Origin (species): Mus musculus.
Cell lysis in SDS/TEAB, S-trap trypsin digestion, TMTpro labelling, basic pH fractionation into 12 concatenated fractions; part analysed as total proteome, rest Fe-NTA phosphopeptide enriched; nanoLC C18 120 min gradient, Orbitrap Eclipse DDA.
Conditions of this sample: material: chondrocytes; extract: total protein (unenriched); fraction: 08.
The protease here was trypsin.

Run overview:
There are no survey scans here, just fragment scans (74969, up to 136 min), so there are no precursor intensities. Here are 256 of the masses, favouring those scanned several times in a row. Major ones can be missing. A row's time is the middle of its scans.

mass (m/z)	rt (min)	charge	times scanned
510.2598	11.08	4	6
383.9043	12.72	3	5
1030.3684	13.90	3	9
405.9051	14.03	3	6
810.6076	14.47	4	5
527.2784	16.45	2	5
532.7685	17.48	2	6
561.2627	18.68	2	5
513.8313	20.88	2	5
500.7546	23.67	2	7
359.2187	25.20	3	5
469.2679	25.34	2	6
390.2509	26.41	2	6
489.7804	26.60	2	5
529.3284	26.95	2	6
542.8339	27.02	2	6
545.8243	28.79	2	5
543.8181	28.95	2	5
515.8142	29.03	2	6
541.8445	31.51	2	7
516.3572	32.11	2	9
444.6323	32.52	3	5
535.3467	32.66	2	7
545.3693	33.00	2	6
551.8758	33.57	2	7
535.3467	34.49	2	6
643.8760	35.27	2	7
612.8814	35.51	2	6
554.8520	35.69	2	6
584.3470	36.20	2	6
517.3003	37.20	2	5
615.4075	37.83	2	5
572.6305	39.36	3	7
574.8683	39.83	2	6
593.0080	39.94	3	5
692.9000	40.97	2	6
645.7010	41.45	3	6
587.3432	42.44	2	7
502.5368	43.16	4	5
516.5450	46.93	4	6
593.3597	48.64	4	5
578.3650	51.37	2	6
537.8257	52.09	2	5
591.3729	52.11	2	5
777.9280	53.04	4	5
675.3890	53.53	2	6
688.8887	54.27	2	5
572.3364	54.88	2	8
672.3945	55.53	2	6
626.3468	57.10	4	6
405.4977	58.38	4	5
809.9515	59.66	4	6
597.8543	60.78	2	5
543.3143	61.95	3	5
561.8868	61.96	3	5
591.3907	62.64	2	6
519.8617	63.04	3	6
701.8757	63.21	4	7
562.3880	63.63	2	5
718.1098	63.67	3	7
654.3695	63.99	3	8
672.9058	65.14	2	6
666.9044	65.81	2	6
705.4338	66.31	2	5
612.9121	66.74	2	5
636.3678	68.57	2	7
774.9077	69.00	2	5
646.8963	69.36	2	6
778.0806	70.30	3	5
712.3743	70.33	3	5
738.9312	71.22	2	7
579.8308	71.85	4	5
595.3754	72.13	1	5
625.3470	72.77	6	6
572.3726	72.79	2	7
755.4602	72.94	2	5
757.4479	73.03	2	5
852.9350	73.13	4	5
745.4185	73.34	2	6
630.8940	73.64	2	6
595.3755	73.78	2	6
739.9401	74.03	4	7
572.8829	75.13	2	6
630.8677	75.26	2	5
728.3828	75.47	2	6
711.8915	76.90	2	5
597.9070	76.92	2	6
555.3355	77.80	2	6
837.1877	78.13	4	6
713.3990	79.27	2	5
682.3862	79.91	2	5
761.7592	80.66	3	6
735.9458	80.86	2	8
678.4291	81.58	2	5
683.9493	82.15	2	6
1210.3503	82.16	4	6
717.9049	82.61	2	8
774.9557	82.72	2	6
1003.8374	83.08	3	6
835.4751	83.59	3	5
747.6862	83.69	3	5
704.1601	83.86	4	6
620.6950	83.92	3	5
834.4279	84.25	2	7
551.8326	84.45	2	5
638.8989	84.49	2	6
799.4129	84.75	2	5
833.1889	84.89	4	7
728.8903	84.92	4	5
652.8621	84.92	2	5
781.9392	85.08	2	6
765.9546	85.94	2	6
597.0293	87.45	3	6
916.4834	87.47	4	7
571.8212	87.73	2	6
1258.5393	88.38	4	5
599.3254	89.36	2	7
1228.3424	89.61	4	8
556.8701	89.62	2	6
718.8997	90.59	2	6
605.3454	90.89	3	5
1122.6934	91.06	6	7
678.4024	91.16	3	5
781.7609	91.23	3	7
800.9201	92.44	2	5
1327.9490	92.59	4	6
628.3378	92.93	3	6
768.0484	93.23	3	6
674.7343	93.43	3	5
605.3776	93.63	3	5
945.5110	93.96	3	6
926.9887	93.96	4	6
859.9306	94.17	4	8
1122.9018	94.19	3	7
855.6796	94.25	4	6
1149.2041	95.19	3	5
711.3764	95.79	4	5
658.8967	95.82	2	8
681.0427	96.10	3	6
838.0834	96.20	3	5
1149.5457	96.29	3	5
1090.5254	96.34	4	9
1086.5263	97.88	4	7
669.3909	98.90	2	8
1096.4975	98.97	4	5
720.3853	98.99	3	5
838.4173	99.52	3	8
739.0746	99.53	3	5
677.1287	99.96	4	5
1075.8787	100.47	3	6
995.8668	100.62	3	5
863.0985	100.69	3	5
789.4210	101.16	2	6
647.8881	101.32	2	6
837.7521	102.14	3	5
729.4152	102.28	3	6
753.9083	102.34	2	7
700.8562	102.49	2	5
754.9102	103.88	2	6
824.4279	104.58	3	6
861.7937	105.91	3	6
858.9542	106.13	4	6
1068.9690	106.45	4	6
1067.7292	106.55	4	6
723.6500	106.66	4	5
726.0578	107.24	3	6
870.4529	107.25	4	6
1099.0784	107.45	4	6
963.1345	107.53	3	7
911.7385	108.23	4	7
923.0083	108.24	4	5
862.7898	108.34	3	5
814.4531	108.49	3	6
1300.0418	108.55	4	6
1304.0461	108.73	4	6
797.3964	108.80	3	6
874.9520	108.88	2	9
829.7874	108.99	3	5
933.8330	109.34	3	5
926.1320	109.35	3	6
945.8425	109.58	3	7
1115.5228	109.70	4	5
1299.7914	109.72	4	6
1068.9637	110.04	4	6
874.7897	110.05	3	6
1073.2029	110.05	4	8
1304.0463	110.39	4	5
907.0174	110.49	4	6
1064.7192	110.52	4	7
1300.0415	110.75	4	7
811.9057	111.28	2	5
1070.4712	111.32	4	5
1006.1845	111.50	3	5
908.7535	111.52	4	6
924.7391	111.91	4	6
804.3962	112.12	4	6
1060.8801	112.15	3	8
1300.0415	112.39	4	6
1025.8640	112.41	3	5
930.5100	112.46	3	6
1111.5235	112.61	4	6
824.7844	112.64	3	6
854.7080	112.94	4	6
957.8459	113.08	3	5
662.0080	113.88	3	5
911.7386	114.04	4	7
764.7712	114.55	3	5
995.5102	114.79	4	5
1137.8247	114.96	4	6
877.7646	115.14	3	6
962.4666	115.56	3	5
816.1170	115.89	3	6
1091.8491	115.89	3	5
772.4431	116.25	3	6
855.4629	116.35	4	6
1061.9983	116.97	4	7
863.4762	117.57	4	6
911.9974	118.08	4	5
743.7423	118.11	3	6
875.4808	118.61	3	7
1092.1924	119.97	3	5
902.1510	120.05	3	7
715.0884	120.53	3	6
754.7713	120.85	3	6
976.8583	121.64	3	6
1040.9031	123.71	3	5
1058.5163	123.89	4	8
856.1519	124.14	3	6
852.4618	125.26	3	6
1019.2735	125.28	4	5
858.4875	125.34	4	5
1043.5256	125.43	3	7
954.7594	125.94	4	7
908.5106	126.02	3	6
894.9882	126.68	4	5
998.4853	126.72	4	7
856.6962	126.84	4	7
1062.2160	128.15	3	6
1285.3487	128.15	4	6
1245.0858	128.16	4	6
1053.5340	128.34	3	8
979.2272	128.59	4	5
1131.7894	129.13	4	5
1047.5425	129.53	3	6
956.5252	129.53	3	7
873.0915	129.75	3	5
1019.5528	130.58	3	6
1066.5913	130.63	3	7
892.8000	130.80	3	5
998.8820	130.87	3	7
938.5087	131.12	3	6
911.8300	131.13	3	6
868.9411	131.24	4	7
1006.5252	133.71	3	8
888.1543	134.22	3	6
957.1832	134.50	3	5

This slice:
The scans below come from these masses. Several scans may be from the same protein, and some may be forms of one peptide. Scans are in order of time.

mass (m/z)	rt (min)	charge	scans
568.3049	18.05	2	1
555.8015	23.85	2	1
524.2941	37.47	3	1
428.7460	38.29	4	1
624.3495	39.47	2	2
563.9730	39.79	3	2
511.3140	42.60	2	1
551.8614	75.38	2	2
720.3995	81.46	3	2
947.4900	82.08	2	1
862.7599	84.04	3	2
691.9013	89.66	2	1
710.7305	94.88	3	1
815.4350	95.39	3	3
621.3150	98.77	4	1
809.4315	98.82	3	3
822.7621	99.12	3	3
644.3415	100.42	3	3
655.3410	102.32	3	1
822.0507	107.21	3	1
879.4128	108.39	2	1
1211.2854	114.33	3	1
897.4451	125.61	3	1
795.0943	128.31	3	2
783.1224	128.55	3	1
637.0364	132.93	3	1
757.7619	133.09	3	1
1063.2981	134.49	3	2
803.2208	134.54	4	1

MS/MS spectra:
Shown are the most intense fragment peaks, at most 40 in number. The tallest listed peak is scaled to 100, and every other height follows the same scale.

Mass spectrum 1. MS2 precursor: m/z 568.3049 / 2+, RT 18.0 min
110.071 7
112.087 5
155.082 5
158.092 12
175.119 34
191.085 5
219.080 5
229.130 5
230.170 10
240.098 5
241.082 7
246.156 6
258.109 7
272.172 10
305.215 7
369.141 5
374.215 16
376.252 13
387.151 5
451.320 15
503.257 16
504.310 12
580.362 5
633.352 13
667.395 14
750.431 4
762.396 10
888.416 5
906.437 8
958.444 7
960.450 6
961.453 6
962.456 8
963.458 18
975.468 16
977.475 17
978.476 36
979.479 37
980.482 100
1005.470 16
Peak assignments:
175.119,y1 +R
246.156,y2 +A
374.215,y3 +Q
503.257,y4 +E
376.252,b1 +(+304.21)-A
504.310,b2 +Q
633.352,b3 +E
762.396,b4 +E
158.092,y1-NH3
229.130,y2-NH3
369.141,internal QEE-H2O
387.151,internal QEE
112.087,imm R-NH3
305.215,cleaved tag
Best candidate: (+304.21)-AQEEQAR
Estimated confidence: confident, 99%
Source protein: DDRGK domain-containing protein 1 (Ddrgk1, Q80WW9)

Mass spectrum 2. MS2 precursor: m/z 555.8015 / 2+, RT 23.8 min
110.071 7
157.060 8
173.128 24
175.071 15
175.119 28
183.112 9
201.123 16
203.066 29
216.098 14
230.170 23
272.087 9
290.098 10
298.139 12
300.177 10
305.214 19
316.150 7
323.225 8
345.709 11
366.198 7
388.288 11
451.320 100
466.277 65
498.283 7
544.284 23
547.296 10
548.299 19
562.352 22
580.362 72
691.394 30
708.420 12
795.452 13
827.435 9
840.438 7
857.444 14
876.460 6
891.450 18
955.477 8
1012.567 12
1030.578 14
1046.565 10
Peak assignments:
451.320,y1 +K(+304.21)
580.362,y2 +E
708.420,y3 +Q
795.452,y4 +S
201.123,b2 +LS
316.150,b3 +D
562.352,y2-H2O
691.394,y3-NH3
183.112,b2-H2O
298.139,b3-H2O
173.128,a2
175.071,internal SD-CO
203.066,internal SD
216.098,internal SQ
272.087,internal SDS-H2O
290.098,internal SDS
305.214,cleaved tag
Best candidate: LSDSQEK(+304.21)
Estimated confidence: confident, 99%
Source protein: Utrophin (Utrn, E9Q6R7)

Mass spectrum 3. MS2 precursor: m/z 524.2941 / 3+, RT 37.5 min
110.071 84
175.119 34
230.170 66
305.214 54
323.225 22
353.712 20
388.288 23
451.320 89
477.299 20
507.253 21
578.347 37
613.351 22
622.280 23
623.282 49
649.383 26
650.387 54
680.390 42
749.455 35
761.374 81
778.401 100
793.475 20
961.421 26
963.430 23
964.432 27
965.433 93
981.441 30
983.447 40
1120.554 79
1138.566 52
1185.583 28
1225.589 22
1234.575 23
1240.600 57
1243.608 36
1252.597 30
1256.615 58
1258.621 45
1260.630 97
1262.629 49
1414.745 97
Peak assignments:
451.320,y1 +K(+304.21)
680.390,y4 +GGD
793.475,y5 +L
778.401,b4
1120.554,b8
761.374,b4-NH3
305.214,cleaved tag
Best candidate: (+304.21)-SRDDLGGDK(+304.21)
Estimated confidence: probable, 90%
Source protein: Cyclin-dependent kinase inhibitor 1 (Cdkn1a, P39689)

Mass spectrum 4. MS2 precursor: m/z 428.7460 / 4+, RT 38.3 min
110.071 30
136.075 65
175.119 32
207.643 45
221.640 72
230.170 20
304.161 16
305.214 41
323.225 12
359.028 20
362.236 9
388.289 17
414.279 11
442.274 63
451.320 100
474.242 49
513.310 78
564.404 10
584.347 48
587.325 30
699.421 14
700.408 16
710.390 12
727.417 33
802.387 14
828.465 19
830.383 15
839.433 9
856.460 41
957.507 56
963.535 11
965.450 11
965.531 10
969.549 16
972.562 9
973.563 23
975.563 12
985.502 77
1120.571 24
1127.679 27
Peak assignments:
451.320,y1 +K(+304.21)
564.404,y2 +L
727.417,b3 +(+304.21)-REH
856.460,b4 +E
985.502,b5 +E
710.390,b3-NH3
839.433,b4-NH3
699.421,a3
828.465,a4
957.507,a5
110.071,imm H
136.075,imm Y
305.214,cleaved tag
Best candidate: (+304.21)-REHEEYLK(+304.21)
Estimated confidence: confident, 99%
Source protein: DDRGK domain-containing protein 1 (Ddrgk1, Q80WW9)

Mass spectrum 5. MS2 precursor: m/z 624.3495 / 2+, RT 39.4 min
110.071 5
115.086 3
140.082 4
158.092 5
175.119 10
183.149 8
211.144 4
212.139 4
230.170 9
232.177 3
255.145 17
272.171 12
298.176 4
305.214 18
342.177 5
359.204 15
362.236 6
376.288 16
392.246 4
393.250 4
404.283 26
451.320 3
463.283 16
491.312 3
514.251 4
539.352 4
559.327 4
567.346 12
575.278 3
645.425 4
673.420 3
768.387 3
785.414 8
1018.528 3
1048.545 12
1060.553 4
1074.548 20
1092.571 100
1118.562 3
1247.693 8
Peak assignments:
175.119,y1 +R
272.171,y2 +P
359.204,y3 +S
575.278,y5 +SE
785.414,y7 +PI
362.236,b1 +(+304.21)-G
463.283,b2 +T
673.420,b4 +PI
158.092,y1-NH3
255.145,y2-NH3
342.177,y3-NH3
768.387,y7-NH3
645.425,a4
1247.693,precursor
298.176,internal PIS
514.251,internal PISES
305.214,cleaved tag
Best candidate: (+304.21)-GTPISESPR
Estimated confidence: confident, 99%
Source protein: Utrophin (Utrn, E9Q6R7)

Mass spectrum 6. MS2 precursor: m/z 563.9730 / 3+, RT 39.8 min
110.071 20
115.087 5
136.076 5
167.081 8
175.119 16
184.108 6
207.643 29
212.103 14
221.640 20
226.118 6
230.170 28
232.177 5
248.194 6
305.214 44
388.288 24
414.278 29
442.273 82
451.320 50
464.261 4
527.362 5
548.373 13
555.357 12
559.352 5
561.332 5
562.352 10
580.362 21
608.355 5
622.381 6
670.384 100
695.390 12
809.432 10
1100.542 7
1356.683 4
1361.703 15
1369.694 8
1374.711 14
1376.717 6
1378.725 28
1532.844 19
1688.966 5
Peak assignments:
451.320,y1 +K(+304.21)
580.362,y2 +E
695.390,y3 +D
809.432,y4 +N
442.273,b1 +(+304.21)-H
221.640,b1²⁺
555.357,b2 +L
670.384,b3 +D
562.352,y2-H2O
414.278,a1
527.362,a2
184.108,internal PN-CO
212.103,internal PN
110.071,imm H
305.214,cleaved tag
Best candidate: (+304.21)-HLDPNNDEK(+304.21)
Estimated confidence: confident, 99%
Source protein: Utrophin (Utrn, E9Q6R7)

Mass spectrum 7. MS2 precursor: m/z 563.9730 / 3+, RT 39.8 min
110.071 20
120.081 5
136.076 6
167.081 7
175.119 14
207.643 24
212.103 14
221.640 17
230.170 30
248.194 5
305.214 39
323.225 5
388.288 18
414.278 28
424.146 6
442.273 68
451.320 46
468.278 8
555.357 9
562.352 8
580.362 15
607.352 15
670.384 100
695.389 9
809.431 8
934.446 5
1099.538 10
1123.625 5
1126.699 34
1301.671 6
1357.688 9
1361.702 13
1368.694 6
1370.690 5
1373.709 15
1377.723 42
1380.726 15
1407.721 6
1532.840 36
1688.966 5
Same precursor as scan 6 and at about the same time. Recurring here: scan 6's b1, b1²⁺, b2, b3, y1, y2, y3 and y4.
Peak assignments:
451.320,y1 +K(+304.21)
580.362,y2 +E
695.389,y3 +D
809.431,y4 +N
442.273,b1 +(+304.21)-H
221.640,b1²⁺
555.357,b2 +L
670.384,b3 +D
562.352,y2-H2O
414.278,a1
212.103,internal PN
110.071,imm H
305.214,cleaved tag
Best candidate: (+304.21)-HLDPNNDEK(+304.21)
Estimated confidence: confident, 99%
Source protein: Utrophin (Utrn, E9Q6R7)

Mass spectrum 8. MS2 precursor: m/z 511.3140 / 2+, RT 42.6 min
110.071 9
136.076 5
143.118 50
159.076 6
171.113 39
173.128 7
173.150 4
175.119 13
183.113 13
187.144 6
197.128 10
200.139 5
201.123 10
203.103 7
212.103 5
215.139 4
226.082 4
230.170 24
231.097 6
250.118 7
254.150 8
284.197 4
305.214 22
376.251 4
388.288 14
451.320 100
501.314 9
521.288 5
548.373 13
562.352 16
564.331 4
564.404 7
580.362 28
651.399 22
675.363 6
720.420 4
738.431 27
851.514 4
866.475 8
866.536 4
Peak assignments:
451.320,y1 +K(+304.21)
580.362,y2 +E
651.399,y3 +A
738.431,y4 +S
851.514,y5 +L
171.113,b2 +AV
284.197,b3 +L
562.352,y2-H2O
720.420,y4-H2O
143.118,a2
159.076,internal SA
173.128,internal LS-CO
183.113,internal LS-H2O
201.123,internal LS
305.214,cleaved tag
Best candidate: AVLSAEK(+304.21)
Estimated confidence: confident, 98%
Source protein: Serpin H1 (Serpinh1, P19324) (or a close relative)

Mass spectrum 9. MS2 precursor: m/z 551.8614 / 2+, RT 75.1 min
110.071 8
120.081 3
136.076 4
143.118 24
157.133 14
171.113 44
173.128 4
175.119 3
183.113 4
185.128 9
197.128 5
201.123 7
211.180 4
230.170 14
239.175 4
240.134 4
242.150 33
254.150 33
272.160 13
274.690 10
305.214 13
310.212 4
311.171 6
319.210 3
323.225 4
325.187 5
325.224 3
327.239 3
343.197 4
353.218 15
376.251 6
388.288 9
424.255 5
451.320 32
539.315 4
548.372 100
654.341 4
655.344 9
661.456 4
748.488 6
Peak assignments:
451.320,y1 +K(+304.21)
548.372,y2 +P
661.456,y3 +L
748.488,y4 +S
171.113,b2 +AV
242.150,b3 +A
424.255,b5-H2O
143.118,a2
157.133,internal AI-CO
173.128,internal IS-CO
183.113,internal IS-H2O
185.128,internal AI
201.123,internal IS
254.150,internal AIS-H2O
272.160,internal AIS
305.214,cleaved tag
Best candidate: AVAISLPK(+304.21)
Estimated confidence: confident, 99%
Source protein: Serpin H1 (Serpinh1, P19324)

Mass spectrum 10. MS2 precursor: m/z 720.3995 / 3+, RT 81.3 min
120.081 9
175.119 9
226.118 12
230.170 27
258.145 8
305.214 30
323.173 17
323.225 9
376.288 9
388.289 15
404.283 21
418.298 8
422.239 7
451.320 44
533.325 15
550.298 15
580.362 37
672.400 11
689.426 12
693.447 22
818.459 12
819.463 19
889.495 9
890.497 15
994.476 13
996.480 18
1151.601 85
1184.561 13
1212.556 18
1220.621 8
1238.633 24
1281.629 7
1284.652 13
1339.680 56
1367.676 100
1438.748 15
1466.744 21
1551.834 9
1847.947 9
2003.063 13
Peak assignments:
451.320,y1 +K(+304.21)
580.362,y2 +E
693.447,y3 +I
418.298,b1 +(+304.21)-L
689.426,b3 +RD
1151.601,b7
1238.633,b8 +S
1367.676,b9 +E
1466.744,b10 +V
672.400,b3-NH3
819.463,b4-NH3
1220.621,b8-H2O
1339.680,a9
1438.748,a10
120.081,imm F
305.214,cleaved tag
Best candidate: (+304.21)-LRDFEADSEVIEK(+304.21)
Estimated confidence: confident, 98%
Source protein: Utrophin (Utrn, E9Q6R7)

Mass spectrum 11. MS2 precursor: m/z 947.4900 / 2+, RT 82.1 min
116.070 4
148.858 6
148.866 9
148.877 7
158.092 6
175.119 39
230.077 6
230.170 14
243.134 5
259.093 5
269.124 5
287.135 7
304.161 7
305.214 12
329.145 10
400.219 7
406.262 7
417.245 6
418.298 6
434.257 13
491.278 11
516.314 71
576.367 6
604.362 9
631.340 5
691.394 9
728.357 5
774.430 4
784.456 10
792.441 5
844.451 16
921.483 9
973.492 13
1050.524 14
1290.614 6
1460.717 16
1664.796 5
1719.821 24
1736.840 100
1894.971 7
Peak assignments:
175.119,y1 +R
304.161,y2 +E
417.245,y3 +L
516.314,y4 +V
631.340,y5 +D
844.451,y7 +VN
973.492,y8 +E
1290.614,y11 +STE
1460.717,y13 +GL
434.257,b1 +(+304.21)-E
491.278,b2 +G
604.362,b3 +L
691.394,b4 +S
792.441,b5 +T
921.483,b6 +E
1050.524,b7 +E
158.092,y1-NH3
287.135,y2-NH3
400.219,y3-NH3
728.357,y6-NH3
774.430,b5-H2O
406.262,a1
576.367,a3
230.077,internal ND
243.134,internal LE
259.093,internal EE
329.145,internal VND
305.214,cleaved tag
Best candidate: (+304.21)-EGLSTEEVNDVLER
Estimated confidence: confident, 99%
Source protein: Utrophin (Utrn, E9Q6R7)

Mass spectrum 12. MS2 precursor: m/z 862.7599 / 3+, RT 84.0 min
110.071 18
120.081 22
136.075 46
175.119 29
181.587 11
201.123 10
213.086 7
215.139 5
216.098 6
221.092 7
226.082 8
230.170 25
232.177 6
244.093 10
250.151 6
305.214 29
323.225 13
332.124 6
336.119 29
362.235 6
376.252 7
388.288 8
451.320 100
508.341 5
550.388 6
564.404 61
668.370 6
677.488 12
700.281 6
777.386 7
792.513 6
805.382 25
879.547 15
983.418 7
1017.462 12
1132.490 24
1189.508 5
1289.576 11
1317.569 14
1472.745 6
Peak assignments:
451.320,y1 +K(+304.21)
564.404,y2 +I
677.488,y3 +I
792.513,y4 +D
879.547,y5 +S
221.092,b2 +YG
336.119,b3 +D
805.382,b7
1017.462,b9 +PD
1132.490,b10 +D
1189.508,b11 +G
1317.569,b12 +Q
777.386,a7
1289.576,a12
213.086,internal PD
216.098,internal NE-CO
226.082,internal NE-H2O
244.093,internal NE
120.081,imm F
136.075,imm Y
305.214,cleaved tag
Best candidate: YGDLEARPDDGQNEFSDIIK(+304.21)
Estimated confidence: confident, 99%
Source protein: Utrophin (Utrn, E9Q6R7)

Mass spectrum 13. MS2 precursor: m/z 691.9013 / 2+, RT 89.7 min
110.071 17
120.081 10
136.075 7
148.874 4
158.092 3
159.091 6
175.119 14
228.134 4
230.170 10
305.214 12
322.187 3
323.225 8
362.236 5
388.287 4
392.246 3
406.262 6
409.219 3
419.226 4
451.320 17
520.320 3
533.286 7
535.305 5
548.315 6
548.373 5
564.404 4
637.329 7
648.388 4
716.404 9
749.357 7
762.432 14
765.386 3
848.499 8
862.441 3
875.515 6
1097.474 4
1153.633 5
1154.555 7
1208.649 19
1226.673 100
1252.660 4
Peak assignments:
175.119,y1 +R
322.187,y2 +F
409.219,y3 +S
848.499,y7
406.262,b1 +(+304.21)-T
535.305,b2 +E
648.388,b3 +I
762.432,b4 +N
875.515,b5 +L
158.092,y1-NH3
120.081,imm F
305.214,cleaved tag
Best candidate: (+304.21)-TEINLVSFR
Estimated confidence: confident, 99%
Source protein: Pre-mRNA-splicing factor CWC22 homolog (Cwc22, Q8C5N3)

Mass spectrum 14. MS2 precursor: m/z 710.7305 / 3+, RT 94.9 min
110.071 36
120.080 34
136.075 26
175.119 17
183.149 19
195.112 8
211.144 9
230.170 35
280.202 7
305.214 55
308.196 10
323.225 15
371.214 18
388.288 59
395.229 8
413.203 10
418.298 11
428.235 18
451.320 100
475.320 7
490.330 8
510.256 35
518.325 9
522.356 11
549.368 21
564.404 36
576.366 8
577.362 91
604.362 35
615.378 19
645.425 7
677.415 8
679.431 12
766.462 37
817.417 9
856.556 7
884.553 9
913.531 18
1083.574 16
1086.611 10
Peak assignments:
451.320,y1 +K(+304.21)
564.404,y2 +L
679.431,y3 +D
766.462,y4 +S
913.531,y5 +F
577.362,b3 +SGK(+304.21)
884.553,b6 +PPI
1086.611,b8 +SD
549.368,a3
856.556,a6
183.149,internal PI-CO
195.112,internal PP
211.144,internal PI
308.196,internal PPI
395.229,internal PPIS
413.203,internal PISD
490.330,internal GK(+304.21)
510.256,internal PPISD
120.080,imm F
305.214,cleaved tag
Best candidate: SGK(+304.21)PPISDMFSDLK(+304.21)
Estimated confidence: confident, 99%
Source protein: Utrophin (Utrn, E9Q6R7)

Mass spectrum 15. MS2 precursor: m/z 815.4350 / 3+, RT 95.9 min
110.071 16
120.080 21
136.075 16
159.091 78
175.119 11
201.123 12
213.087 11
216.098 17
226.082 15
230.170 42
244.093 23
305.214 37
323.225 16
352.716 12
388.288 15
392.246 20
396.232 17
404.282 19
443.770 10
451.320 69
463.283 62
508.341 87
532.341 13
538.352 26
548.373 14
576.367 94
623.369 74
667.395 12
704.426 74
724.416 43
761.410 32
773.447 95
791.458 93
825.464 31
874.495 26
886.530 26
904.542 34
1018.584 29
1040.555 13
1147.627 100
Peak assignments:
451.320,y1 +K(+304.21)
508.341,y2 +G
623.369,y3 +D
724.416,y4 +T
825.464,y5 +T
1040.555,y7 +SQ
392.246,b1 +(+304.21)-S
463.283,b2 +A
576.367,b3 +L
704.426,b4 +Q
791.458,b5 +S
904.542,b6 +I
1018.584,b7 +N
1147.627,b8 +E
773.447,b5-H2O
886.530,b6-H2O
548.373,a3
201.123,internal SI
216.098,internal QS
226.082,internal NE-H2O
244.093,internal NE
159.091,imm W
305.214,cleaved tag
Best candidate: (+304.21)-SALQSINEWASQTTDGK(+304.21)
Estimated confidence: confident, 99%
Source protein: Serpin H1 (Serpinh1, P19324)

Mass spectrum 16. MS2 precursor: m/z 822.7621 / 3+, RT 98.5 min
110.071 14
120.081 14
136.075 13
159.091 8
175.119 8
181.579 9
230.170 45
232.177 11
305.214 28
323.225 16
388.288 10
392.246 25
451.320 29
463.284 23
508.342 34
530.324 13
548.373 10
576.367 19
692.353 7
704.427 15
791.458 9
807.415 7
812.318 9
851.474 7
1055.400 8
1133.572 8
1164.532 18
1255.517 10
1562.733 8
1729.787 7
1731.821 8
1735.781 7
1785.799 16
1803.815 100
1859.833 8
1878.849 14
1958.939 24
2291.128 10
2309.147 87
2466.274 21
Against scan 15, the neutral mass is about 21.98 Da heavier. Shared peaks include that scan's b1, b2, b3, b4, b5, y1 and y2.
Peak assignments:
451.320,y1 +K(+304.21)
508.342,y2 +G
1133.572,y8
1562.733,y11 +NEW
692.353,y16³⁺
392.246,b1 +(+304.21)-S
463.284,b2 +A
576.367,b3 +L
704.427,b4 +Q
791.458,b5 +S
1958.939,b15
548.373,a3
2466.274,precursor
159.091,imm W
305.214,cleaved tag
Best candidate: (+304.21)-SALQSINEWASQTTDGK(+304.21) and a sodium ion in place of a proton (+21.982 Da), position not fixed by the fragments
Estimated confidence: probable, 90%
Source protein: Serpin H1 (Serpinh1, P19324)

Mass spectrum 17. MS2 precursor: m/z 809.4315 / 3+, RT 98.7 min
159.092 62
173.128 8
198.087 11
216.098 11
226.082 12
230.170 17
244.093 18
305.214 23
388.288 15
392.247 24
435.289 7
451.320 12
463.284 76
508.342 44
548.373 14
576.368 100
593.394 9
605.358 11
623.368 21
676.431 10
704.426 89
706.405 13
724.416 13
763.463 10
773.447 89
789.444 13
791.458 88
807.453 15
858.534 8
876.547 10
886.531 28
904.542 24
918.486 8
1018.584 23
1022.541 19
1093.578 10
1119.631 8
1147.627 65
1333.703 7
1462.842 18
Against scan 15, this peptide measures about 18.01 Da lighter. The peaks in common include scan 15's b5, b6, b7, b8, y1, y2, y3 and y4. Moved by the same mass: scan 15's y5 to 807.453, y7 to 1022.541.
Peak assignments:
451.320,y1 +K(+304.21)
508.342,y2 +G
623.368,y3 +D
724.416,y4 +T
807.453,y5 +T(-18.01)
1022.541,y7 +SQ
1093.578,y8 +A
392.247,b1 +(+304.21)-S
463.284,b2 +A
576.368,b3 +L
704.426,b4 +Q
791.458,b5 +S
904.542,b6 +I
1018.584,b7 +N
1147.627,b8 +E
1333.703,b9 +W
605.358,y3-H2O
706.405,y4-H2O
789.444,y5-H2O
918.486,y6-NH3
773.447,b5-H2O
886.531,b6-H2O
435.289,a2
548.373,a3
676.431,a4
763.463,a5
876.547,a6
1119.631,a8
198.087,internal QS-H2O
216.098,internal QS
226.082,internal NE-H2O
244.093,internal NE
159.092,imm W
305.214,cleaved tag
Best candidate: (+304.21)-SALQSINEWASQT(-18.01)TDGK(+304.21)
Estimated confidence: likely, 65%
Next best: (+304.21)-SALQSINEWASQTT(-18.01)DGK(+304.21) (unlikely, 25%)
These differ only in where the modification sits.
Source protein: Serpin H1 (Serpinh1, P19324)

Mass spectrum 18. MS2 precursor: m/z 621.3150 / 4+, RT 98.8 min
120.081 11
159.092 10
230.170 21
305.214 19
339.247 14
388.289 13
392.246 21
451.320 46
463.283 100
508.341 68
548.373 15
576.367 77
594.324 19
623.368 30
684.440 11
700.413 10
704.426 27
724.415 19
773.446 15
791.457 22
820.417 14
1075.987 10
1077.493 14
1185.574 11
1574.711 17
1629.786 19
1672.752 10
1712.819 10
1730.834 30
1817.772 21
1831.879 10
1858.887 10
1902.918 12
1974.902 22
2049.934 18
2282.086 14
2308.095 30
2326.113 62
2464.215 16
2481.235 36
Against scan 15, the neutral mass is about 37.95 Da heavier. Recurring here: that scan's b2, b3, b4, b5, y1, y2, y3 and y4. Shifted by that mass: scan 15's b8 to 1185.574.
Peak assignments:
451.320,y1 +K(+304.21)
508.341,y2 +G
623.368,y3 +D
724.415,y4 +T
392.246,b1 +(+304.21)-S
463.283,b2 +A
576.367,b3 +L
704.426,b4 +Q
791.457,b5 +S
1185.574,b8 +INE(+37.95)
1974.902,b15
773.446,b5-H2O
548.373,a3
159.092,imm W
305.214,cleaved tag
Best candidate: (+304.21)-SALQSINEWASQTTDGK(+304.21) and a calcium ion in place of two protons (+37.947 Da), position not fixed by the fragments
Estimated confidence: probable, 90%
Source protein: Serpin H1 (Serpinh1, P19324)

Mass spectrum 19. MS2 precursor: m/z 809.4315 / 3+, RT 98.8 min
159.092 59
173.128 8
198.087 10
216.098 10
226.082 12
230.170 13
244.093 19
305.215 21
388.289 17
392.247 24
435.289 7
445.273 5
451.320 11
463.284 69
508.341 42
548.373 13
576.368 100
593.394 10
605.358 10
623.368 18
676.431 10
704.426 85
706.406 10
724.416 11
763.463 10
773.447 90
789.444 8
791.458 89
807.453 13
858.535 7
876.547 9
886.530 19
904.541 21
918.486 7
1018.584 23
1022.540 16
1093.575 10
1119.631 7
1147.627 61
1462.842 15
Compared with scan 15, the neutral mass is about 18.01 Da lighter. Shared peaks include that scan's b5, b6, b7, b8, y1, y2, y3 and y4. Moved by the same mass: that scan's y5 to 807.453, y7 to 1022.540.
Peak assignments:
451.320,y1 +K(+304.21)
508.341,y2 +G
623.368,y3 +D
724.416,y4 +T
807.453,y5 +T(-18.01)
1022.540,y7 +SQ
1093.575,y8 +A
392.247,b1 +(+304.21)-S
463.284,b2 +A
576.368,b3 +L
704.426,b4 +Q
791.458,b5 +S
904.541,b6 +I
1018.584,b7 +N
1147.627,b8 +E
605.358,y3-H2O
706.406,y4-H2O
789.444,y5-H2O
918.486,y6-NH3
445.273,b2-H2O
773.447,b5-H2O
886.530,b6-H2O
435.289,a2
548.373,a3
676.431,a4
763.463,a5
876.547,a6
1119.631,a8
198.087,internal QS-H2O
216.098,internal QS
226.082,internal NE-H2O
244.093,internal NE
159.092,imm W
305.215,cleaved tag
Best candidate: (+304.21)-SALQSINEWASQT(-18.01)TDGK(+304.21)
Estimated confidence: likely, 70%
Next best: (+304.21)-SALQSINEWASQTT(-18.01)DGK(+304.21) (unlikely, 15%)
These differ only in where the modification sits.
Source protein: Serpin H1 (Serpinh1, P19324)

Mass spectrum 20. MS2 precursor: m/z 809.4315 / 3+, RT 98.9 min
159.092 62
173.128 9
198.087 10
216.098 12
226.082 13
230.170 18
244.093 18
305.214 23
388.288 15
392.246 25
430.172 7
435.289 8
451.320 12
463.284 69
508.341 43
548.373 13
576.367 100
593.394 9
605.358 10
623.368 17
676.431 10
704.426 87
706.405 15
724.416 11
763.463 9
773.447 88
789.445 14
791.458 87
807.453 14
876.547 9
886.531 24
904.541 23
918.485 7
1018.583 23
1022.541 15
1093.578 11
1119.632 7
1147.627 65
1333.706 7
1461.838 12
Peak assignments:
451.320,y1 +K(+304.21)
508.341,y2 +G
623.368,y3 +D
724.416,y4 +T
807.453,y5 +T(-18.01)
1022.541,y7 +SQ
1093.578,y8 +A
392.246,b1 +(+304.21)-S
463.284,b2 +A
576.367,b3 +L
704.426,b4 +Q
791.458,b5 +S
904.541,b6 +I
1018.583,b7 +N
1147.627,b8 +E
1333.706,b9 +W
605.358,y3-H2O
706.405,y4-H2O
789.445,y5-H2O
918.485,y6-NH3
773.447,b5-H2O
886.531,b6-H2O
435.289,a2
548.373,a3
676.431,a4
763.463,a5
876.547,a6
1119.632,a8
198.087,internal QS-H2O
216.098,internal QS
226.082,internal NE-H2O
244.093,internal NE
430.172,internal NEW
159.092,imm W
305.214,cleaved tag
Best candidate: (+304.21)-SALQSINEWASQT(-18.01)TDGK(+304.21)
Estimated confidence: possible, 45%
Next best: (+304.21)-SALQSINEWASQTT(-18.01)DGK(+304.21) (possible, 40%)
These differ only in where the modification sits.
Source protein: Serpin H1 (Serpinh1, P19324)

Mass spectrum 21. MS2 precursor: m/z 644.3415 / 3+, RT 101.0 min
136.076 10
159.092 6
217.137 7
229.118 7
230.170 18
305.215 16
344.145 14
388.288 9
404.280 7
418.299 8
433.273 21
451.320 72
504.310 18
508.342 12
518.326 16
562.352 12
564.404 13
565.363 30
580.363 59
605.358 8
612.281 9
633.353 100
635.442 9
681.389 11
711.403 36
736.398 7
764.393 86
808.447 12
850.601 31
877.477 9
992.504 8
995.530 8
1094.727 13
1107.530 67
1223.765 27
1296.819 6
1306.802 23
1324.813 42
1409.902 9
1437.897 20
Peak assignments:
451.320,y1 +K(+304.21)
580.363,y2 +E
711.403,y3 +M
433.273,b1 +(+304.21)-Q
504.310,b2 +A
633.353,b3 +E
764.393,b4 +M
877.477,b5 +L
992.504,b6 +D
1107.530,b7 +D
562.352,y2-H2O
605.358,a3
736.398,a4
229.118,internal LD
344.145,internal LDD
305.215,cleaved tag
Best candidate: (+304.21)-QAEMLDDLMEK(+304.21)
Estimated confidence: confident, 99%
Source protein: Adenylate kinase 2, mitochondrial (Ak2, Q9WTP6)

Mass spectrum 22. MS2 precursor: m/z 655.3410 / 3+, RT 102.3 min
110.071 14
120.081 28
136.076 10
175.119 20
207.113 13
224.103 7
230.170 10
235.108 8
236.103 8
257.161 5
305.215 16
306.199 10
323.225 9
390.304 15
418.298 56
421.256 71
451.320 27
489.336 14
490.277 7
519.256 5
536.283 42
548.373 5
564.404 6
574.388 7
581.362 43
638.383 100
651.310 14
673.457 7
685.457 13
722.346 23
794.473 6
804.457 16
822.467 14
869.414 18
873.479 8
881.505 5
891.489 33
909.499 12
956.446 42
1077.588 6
Peak assignments:
175.119,y1 +R
421.256,y3 +FV
536.283,y4 +D
651.310,y5 +D
722.346,y6 +A
869.414,y7 +F
956.446,y8 +S
418.298,b1 +(+304.21)-L
581.362,b2 +Y
638.383,b3 +G
822.467,b5 +PS
909.499,b6 +S
257.161,y2-NH3
519.256,y4-NH3
804.457,b5-H2O
891.489,b6-H2O
1077.588,b8-H2O
390.304,a1
794.473,a5
881.505,a6
207.113,internal SF-CO
235.108,internal SF
120.081,imm F
136.076,imm Y
305.215,cleaved tag
Best candidate: (+304.21)-LYGPSSVSFADDFVR
Estimated confidence: confident, 99%
Source protein: Serpin H1 (Serpinh1, P19324)

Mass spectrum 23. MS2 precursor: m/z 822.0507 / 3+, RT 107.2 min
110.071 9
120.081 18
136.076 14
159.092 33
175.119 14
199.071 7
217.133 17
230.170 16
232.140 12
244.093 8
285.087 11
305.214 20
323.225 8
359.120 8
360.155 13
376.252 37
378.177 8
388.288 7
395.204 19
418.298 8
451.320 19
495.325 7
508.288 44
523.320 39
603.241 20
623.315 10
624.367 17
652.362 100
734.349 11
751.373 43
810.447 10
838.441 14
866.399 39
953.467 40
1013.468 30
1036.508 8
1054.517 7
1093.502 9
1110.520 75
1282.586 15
Peak assignments:
175.119,y1 +R
232.140,y2 +G
395.204,y3 +Y
508.288,y4 +I
623.315,y5 +D
751.373,y6 +Q
866.399,y7 +D
1013.468,y8 +F
1110.520,y9 +P
376.252,b1 +(+304.21)-A
523.320,b2 +F
652.362,b3 +E
838.441,b4 +W
953.467,b5 +D
1054.517,b6 +T
378.177,y3-NH3
734.349,y6-NH3
1093.502,y9-NH3
1036.508,b6-H2O
495.325,a2
624.367,a3
810.447,a4
244.093,internal DQ
359.120,internal DQD
360.155,internal PFD
603.241,internal PFDQD
120.081,imm F
136.076,imm Y
159.092,imm W
305.214,cleaved tag
Best candidate: (+304.21)-AFEWDTEGNPFDQDIYGR
Estimated confidence: confident, 99%
Source protein: Serpin H1 (Serpinh1, P19324)

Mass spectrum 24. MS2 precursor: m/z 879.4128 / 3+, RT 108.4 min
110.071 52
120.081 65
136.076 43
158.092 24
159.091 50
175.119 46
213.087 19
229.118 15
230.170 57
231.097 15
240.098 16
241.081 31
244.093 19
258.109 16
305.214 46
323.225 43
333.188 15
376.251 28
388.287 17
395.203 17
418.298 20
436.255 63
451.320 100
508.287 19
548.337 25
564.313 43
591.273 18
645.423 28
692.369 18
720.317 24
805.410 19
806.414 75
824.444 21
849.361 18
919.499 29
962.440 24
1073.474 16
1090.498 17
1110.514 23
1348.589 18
Against scan 23, the neutral mass is about 172.09 Da heavier. The peaks in common include that scan's b1, y1, y3, y4 and y9. Shifted by that mass: that scan's b3 to 824.444 (b5 here).
Peak assignments:
175.119,y1 +R
395.203,y3 +YG
508.287,y4 +I
1110.514,y9
376.251,b1 +(+304.21)-A
548.337,b3 +TA
824.444,b5 +FE
158.092,y1-NH3
120.081,imm F
136.076,imm Y
159.091,imm W
305.214,cleaved tag
Best candidate: (+304.21)-ATAFEWDTEGNPFDQDIYGR
Estimated confidence: probable, 90%
Source protein: Serpin H1 (Serpinh1, P19324)

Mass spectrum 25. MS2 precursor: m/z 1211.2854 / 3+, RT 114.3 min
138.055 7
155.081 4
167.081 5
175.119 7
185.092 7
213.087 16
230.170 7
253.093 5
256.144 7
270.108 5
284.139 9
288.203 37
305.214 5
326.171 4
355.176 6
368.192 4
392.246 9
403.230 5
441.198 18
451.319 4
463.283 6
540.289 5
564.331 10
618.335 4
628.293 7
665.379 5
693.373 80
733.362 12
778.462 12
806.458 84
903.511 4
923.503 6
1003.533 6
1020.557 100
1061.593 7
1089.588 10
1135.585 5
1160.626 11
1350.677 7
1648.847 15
Peak assignments:
175.119,y1 +R
392.246,b1 +(+304.21)-S
693.373,b4 +TEA
806.458,b5 +L
903.511,b6 +P
665.379,a4
778.462,a5
305.214,cleaved tag
Best candidate: (+304.21)-STEALPERAEAVHEALESLESVLRHPADN(+0.98)R
Estimated confidence: possible, 45%
Next best: (+304.21)-STEALPERAEAVHEALESLESVLRHPADNR at M+1 (unlikely, 15%)
The 1 Da shift has two readings: isotope or deamidation.
Source protein: Utrophin (Utrn, E9Q6R7), if the peptide is right

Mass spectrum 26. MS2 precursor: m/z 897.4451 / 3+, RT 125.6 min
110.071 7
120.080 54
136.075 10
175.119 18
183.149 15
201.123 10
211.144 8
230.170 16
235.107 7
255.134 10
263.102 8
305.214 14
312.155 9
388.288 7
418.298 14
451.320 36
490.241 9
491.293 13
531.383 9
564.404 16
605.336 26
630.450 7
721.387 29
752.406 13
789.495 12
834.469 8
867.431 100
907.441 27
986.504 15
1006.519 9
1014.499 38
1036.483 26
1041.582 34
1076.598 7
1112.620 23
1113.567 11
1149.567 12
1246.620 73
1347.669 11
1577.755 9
Peak assignments:
175.119,y1 +R
490.241,y3 +WE
907.441,y7
1036.483,y8 +E
1149.567,y9 +L
1246.620,y10 +P
1347.669,y11 +T
1577.755,y13 +TE
491.293,b1 +(+304.21)-W
605.336,b2 +N
752.406,b3 +F
867.431,b4 +D
1014.499,b5 +F
1113.567,b6 +V
986.504,a5
183.149,internal PL-CO
201.123,internal VT
211.144,internal PL
235.107,internal FD-CO
263.102,internal FD
120.080,imm F
305.214,cleaved tag
Best candidate: (+304.21)-WNFDFVTETPLEGNFVWER
Estimated confidence: confident, 99%
Source protein: Cyclin-dependent kinase inhibitor 1 (Cdkn1a, P39689)

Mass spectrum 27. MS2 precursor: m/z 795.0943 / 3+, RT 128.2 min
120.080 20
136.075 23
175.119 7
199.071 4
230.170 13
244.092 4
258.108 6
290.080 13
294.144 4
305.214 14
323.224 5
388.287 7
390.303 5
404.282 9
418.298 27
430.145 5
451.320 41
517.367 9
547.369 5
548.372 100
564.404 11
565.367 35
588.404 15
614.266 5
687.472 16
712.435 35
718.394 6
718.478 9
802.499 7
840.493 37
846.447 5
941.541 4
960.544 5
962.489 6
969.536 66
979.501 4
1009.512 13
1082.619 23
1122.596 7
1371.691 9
Peak assignments:
451.320,y1 +K(+304.21)
548.372,y2 +P
718.478,y4 +GL
418.298,b1 +(+304.21)-I
565.367,b2 +F
712.435,b3 +F
840.493,b4 +Q
969.536,b5 +E
1082.619,b6 +L
1371.691,b8 +C(+57.02)E
390.303,a1
941.541,a5
258.108,internal QE
290.080,internal C(+57.02)E
120.080,imm F
136.075,imm Y
305.214,cleaved tag
Best candidate: (+304.21)-IFFQELC(+57.02)EYMGLPK(+304.21)
Estimated confidence: confident, 99%
Source protein: Pre-mRNA-splicing factor CWC22 homolog (Cwc22, Q8C5N3)
Apparently also in the isolation window: (+304.21)-VIAVDQSEILYQAMDIIR [z=3] - y1 175.119, b2 517.367, b3 588.404, b4 687.472, y6 718.394, b5 802.499, y7 846.447, y8 1009.512, y9 1122.596

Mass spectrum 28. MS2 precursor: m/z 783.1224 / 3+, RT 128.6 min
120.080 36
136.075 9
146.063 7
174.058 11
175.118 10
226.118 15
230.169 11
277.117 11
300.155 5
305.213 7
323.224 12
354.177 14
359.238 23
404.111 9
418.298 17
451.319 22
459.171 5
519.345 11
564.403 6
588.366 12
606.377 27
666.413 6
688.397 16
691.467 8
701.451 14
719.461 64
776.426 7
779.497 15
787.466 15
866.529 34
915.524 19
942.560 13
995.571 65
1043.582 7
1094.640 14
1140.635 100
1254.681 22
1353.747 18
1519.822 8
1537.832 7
Peak assignments:
175.118,y1 +R
359.238,y3 +AI
688.397,y6 +TID
787.466,y7 +V
915.524,y8 +Q
1043.582,y9 +Q
1140.635,y10 +P
418.298,b1 +(+304.21)-L
519.345,b2 +T
606.377,b3 +S
719.461,b4 +L
866.529,b5 +F
995.571,b6 +E
1094.640,b7 +V
588.366,b3-H2O
701.451,b4-H2O
691.467,a4
226.118,internal PQ
277.117,internal FE
300.155,internal IDA
354.177,internal PQQ
120.080,imm F
305.213,cleaved tag
Best candidate: (+304.21)-LTSLFEVLPQQVTIDAIR
Estimated confidence: confident, 99%
Source protein: Utrophin (Utrn, E9Q6R7)

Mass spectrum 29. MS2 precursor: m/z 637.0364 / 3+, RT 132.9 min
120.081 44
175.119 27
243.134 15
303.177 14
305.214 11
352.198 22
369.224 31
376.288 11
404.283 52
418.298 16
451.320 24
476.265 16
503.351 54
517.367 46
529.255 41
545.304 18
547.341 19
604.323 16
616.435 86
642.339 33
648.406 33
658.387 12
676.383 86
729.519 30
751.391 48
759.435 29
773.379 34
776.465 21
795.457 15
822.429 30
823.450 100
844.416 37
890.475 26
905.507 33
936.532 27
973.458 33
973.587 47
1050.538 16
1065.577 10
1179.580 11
Peak assignments:
175.119,y1 +R
476.265,y4 +MGL
604.323,y5 +Q
751.391,y6 +F
822.429,y7 +A
1050.538,y9 +DL
1179.580,y10 +E
404.283,b1 +(+304.21)-V
503.351,b2 +V
616.435,b3 +L
729.519,b4 +L
973.587,b6 +ED
376.288,a1
120.081,imm F
305.214,cleaved tag
Best candidate: (+304.21)-VVLLEDLAFQMGLR at M+1
Estimated confidence: confident, 99%
Source protein: DDRGK domain-containing protein 1 (Ddrgk1, Q80WW9)

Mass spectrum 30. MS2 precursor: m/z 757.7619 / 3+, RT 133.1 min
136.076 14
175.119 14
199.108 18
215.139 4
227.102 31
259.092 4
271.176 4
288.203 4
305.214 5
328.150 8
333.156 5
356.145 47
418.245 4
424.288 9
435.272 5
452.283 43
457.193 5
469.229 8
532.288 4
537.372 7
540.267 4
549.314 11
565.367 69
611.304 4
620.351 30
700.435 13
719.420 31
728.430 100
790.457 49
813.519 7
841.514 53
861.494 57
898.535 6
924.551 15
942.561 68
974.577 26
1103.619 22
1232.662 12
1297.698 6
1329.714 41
Peak assignments:
175.119,y1 +R
288.203,y2 +I
435.272,y3 +F
549.314,y4 +N
620.351,y5 +A
719.420,y6 +V
790.457,y7 +A
861.494,y8 +A
974.577,y9 +L
1103.619,y10 +E
1232.662,y11 +E
1329.714,y12 +P
452.283,b1 +(+304.21)-F
565.367,b2 +I
728.430,b3 +Y
841.514,b4 +I
942.561,b5 +T
1297.698,b8 +PEE
271.176,y2-NH3
418.245,y3-NH3
532.288,y4-NH3
924.551,b5-H2O
424.288,a1
537.372,a2
700.435,a3
813.519,a4
199.108,internal TP
215.139,internal IT
227.102,internal PE
259.092,internal EE
328.150,internal TPE
333.156,internal ANF
356.145,internal PEE
457.193,internal TPEE
469.229,internal PEEL
540.267,internal PEELA
611.304,internal PEELAA
136.076,imm Y
305.214,cleaved tag
Best candidate: (+304.21)-FIYITPEELAAVANFIR
Estimated confidence: confident, 99%
Source protein: DDRGK domain-containing protein 1 (Ddrgk1, Q80WW9)

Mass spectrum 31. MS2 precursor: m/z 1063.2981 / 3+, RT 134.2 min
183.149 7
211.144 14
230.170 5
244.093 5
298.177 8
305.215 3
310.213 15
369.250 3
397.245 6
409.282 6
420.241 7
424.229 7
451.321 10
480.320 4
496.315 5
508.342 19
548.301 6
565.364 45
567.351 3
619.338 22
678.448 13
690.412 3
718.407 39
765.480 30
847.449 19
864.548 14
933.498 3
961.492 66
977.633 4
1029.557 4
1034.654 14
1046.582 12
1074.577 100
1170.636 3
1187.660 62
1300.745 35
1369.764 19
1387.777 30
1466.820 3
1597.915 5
Peak assignments:
451.321,y1 +K(+304.21)
508.342,y2 +G
565.364,y3 +G
678.448,y4 +L
765.480,y5 +S
864.548,y6 +V
977.633,y7 +L
1034.654,y8 +G
420.241,b1 +(+304.21)-D
548.301,b2 +Q
619.338,b3 +A
718.407,b4 +V
847.449,b5 +E
961.492,b6 +N
1074.577,b7 +I
1187.660,b8 +L
1300.745,b9 +L
1387.777,b10 +S
1597.915,b12 +PL
480.320,y7-H2O²⁺
1170.636,b8-NH3
1369.764,b10-H2O
1466.820,b11-H2O
690.412,a4
933.498,a6
1046.582,a7
183.149,internal PL-CO
211.144,internal PL
244.093,internal EN
298.177,internal LSP
310.213,internal PLV
397.245,internal SPLV
409.282,internal PLVV
567.351,internal PLVVAS
305.215,cleaved tag
Best candidate: (+304.21)-DQAVENILLSPLVVASSLGLVSLGGK(+304.21)
Estimated confidence: confident, 99%
Source protein: Serpin H1 (Serpinh1, P19324)

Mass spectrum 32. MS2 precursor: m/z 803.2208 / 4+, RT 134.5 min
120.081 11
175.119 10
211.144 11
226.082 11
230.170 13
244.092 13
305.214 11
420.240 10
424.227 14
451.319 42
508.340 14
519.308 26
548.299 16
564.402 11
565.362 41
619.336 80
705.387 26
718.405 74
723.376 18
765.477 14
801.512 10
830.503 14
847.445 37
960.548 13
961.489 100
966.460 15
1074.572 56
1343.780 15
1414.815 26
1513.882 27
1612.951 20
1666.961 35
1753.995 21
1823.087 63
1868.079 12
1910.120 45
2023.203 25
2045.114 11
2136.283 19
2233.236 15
Peak assignments: none
Best candidate: unidentified

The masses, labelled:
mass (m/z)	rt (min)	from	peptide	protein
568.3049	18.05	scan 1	(+304.21)-AQEEQAR	Ddrgk1
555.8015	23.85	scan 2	LSDSQEK(+304.21)	Utrn
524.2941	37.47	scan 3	(+304.21)-SRDDLGGDK(+304.21)	Cdkn1a
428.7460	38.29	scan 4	(+304.21)-REHEEYLK(+304.21)	Ddrgk1
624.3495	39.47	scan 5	(+304.21)-GTPISESPR	Utrn
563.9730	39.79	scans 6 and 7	(+304.21)-HLDPNNDEK(+304.21)	Utrn
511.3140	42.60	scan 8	AVLSAEK(+304.21)	Serpinh1 (or a close relative)
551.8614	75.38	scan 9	AVAISLPK(+304.21)	Serpinh1
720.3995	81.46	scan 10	(+304.21)-LRDFEADSEVIEK(+304.21)	Utrn
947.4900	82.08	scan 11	(+304.21)-EGLSTEEVNDVLER	Utrn
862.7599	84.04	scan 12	YGDLEARPDDGQNEFSDIIK(+304.21)	Utrn
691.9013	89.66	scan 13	(+304.21)-TEINLVSFR	Cwc22
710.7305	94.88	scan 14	SGK(+304.21)PPISDMFSDLK(+304.21)	Utrn
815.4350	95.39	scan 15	(+304.21)-SALQSINEWASQTTDGK(+304.21)	Serpinh1
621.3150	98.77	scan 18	(+304.21)-SALQSINEWASQTTDGK(+304.21), carrying a calcium ion in place of two protons (+37.947 Da) at an undetermined site	Serpinh1
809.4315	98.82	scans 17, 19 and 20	(+304.21)-SALQSINEWASQT(-18.01)TDGK(+304.21) (site uncertain)	Serpinh1
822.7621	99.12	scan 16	(+304.21)-SALQSINEWASQTTDGK(+304.21) with a sodium ion in place of a proton (+21.982 Da); the site is not settled	Serpinh1
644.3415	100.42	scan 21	(+304.21)-QAEMLDDLMEK(+304.21)	Ak2
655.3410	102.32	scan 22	(+304.21)-LYGPSSVSFADDFVR	Serpinh1
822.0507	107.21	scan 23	(+304.21)-AFEWDTEGNPFDQDIYGR	Serpinh1
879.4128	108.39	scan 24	(+304.21)-ATAFEWDTEGNPFDQDIYGR	Serpinh1
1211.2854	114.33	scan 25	(+304.21)-STEALPERAEAVHEALESLESVLRHPADN(+0.98)R (only a guess)	Utrn, if the peptide is right
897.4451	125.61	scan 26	(+304.21)-WNFDFVTETPLEGNFVWER	Cdkn1a
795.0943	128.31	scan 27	(+304.21)-IFFQELC(+57.02)EYMGLPK(+304.21)	Cwc22
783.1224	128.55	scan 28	(+304.21)-LTSLFEVLPQQVTIDAIR	Utrn
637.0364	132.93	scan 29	(+304.21)-VVLLEDLAFQMGLR at M+1	Ddrgk1
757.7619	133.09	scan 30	(+304.21)-FIYITPEELAAVANFIR	Ddrgk1
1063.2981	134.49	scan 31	(+304.21)-DQAVENILLSPLVVASSLGLVSLGGK(+304.21)	Serpinh1
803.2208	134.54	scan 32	unknown	-

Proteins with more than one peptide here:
- Scans 1, 4, 29 and 30: 4 peptides of DDRGK domain-containing protein 1 (Ddrgk1, Q80WW9). These scans cover residues 178-192, 229-242 and 269-285 of its 315 residues.
- Scans 2, 5, 6, 7, 10, 11, 12, 14 and 28: 8 peptides of Utrophin (Utrn, E9Q6R7). These scans cover residues 4-23, 48-61, 247-264, 762-775, 823-831, 1018-1030, 1120-1126 and 1793-1801 of its 3430 residues. Scan 25 may belong here too.
- Scans 3 and 26: 2 peptides of Cyclin-dependent kinase inhibitor 1 (Cdkn1a, P39689). These scans cover residues 48-66 and 83-91 of its 159 residues.
- Scans 8, 9, 15, 16, 17, 18, 19, 20, 22, 23, 24 and 31: 7 peptides of Serpin H1 (Serpinh1, P19324). These scans cover residues 60-85, 94-100, 133-147, 167-183, 300-307 and 353-372 of its 417 residues. 1 of the peptides could also come from a close relative.
- Scans 13 and 27: 2 peptides of Pre-mRNA-splicing factor CWC22 homolog (Cwc22, Q8C5N3). These scans cover residues 447-455 and 584-597 of its 908 residues.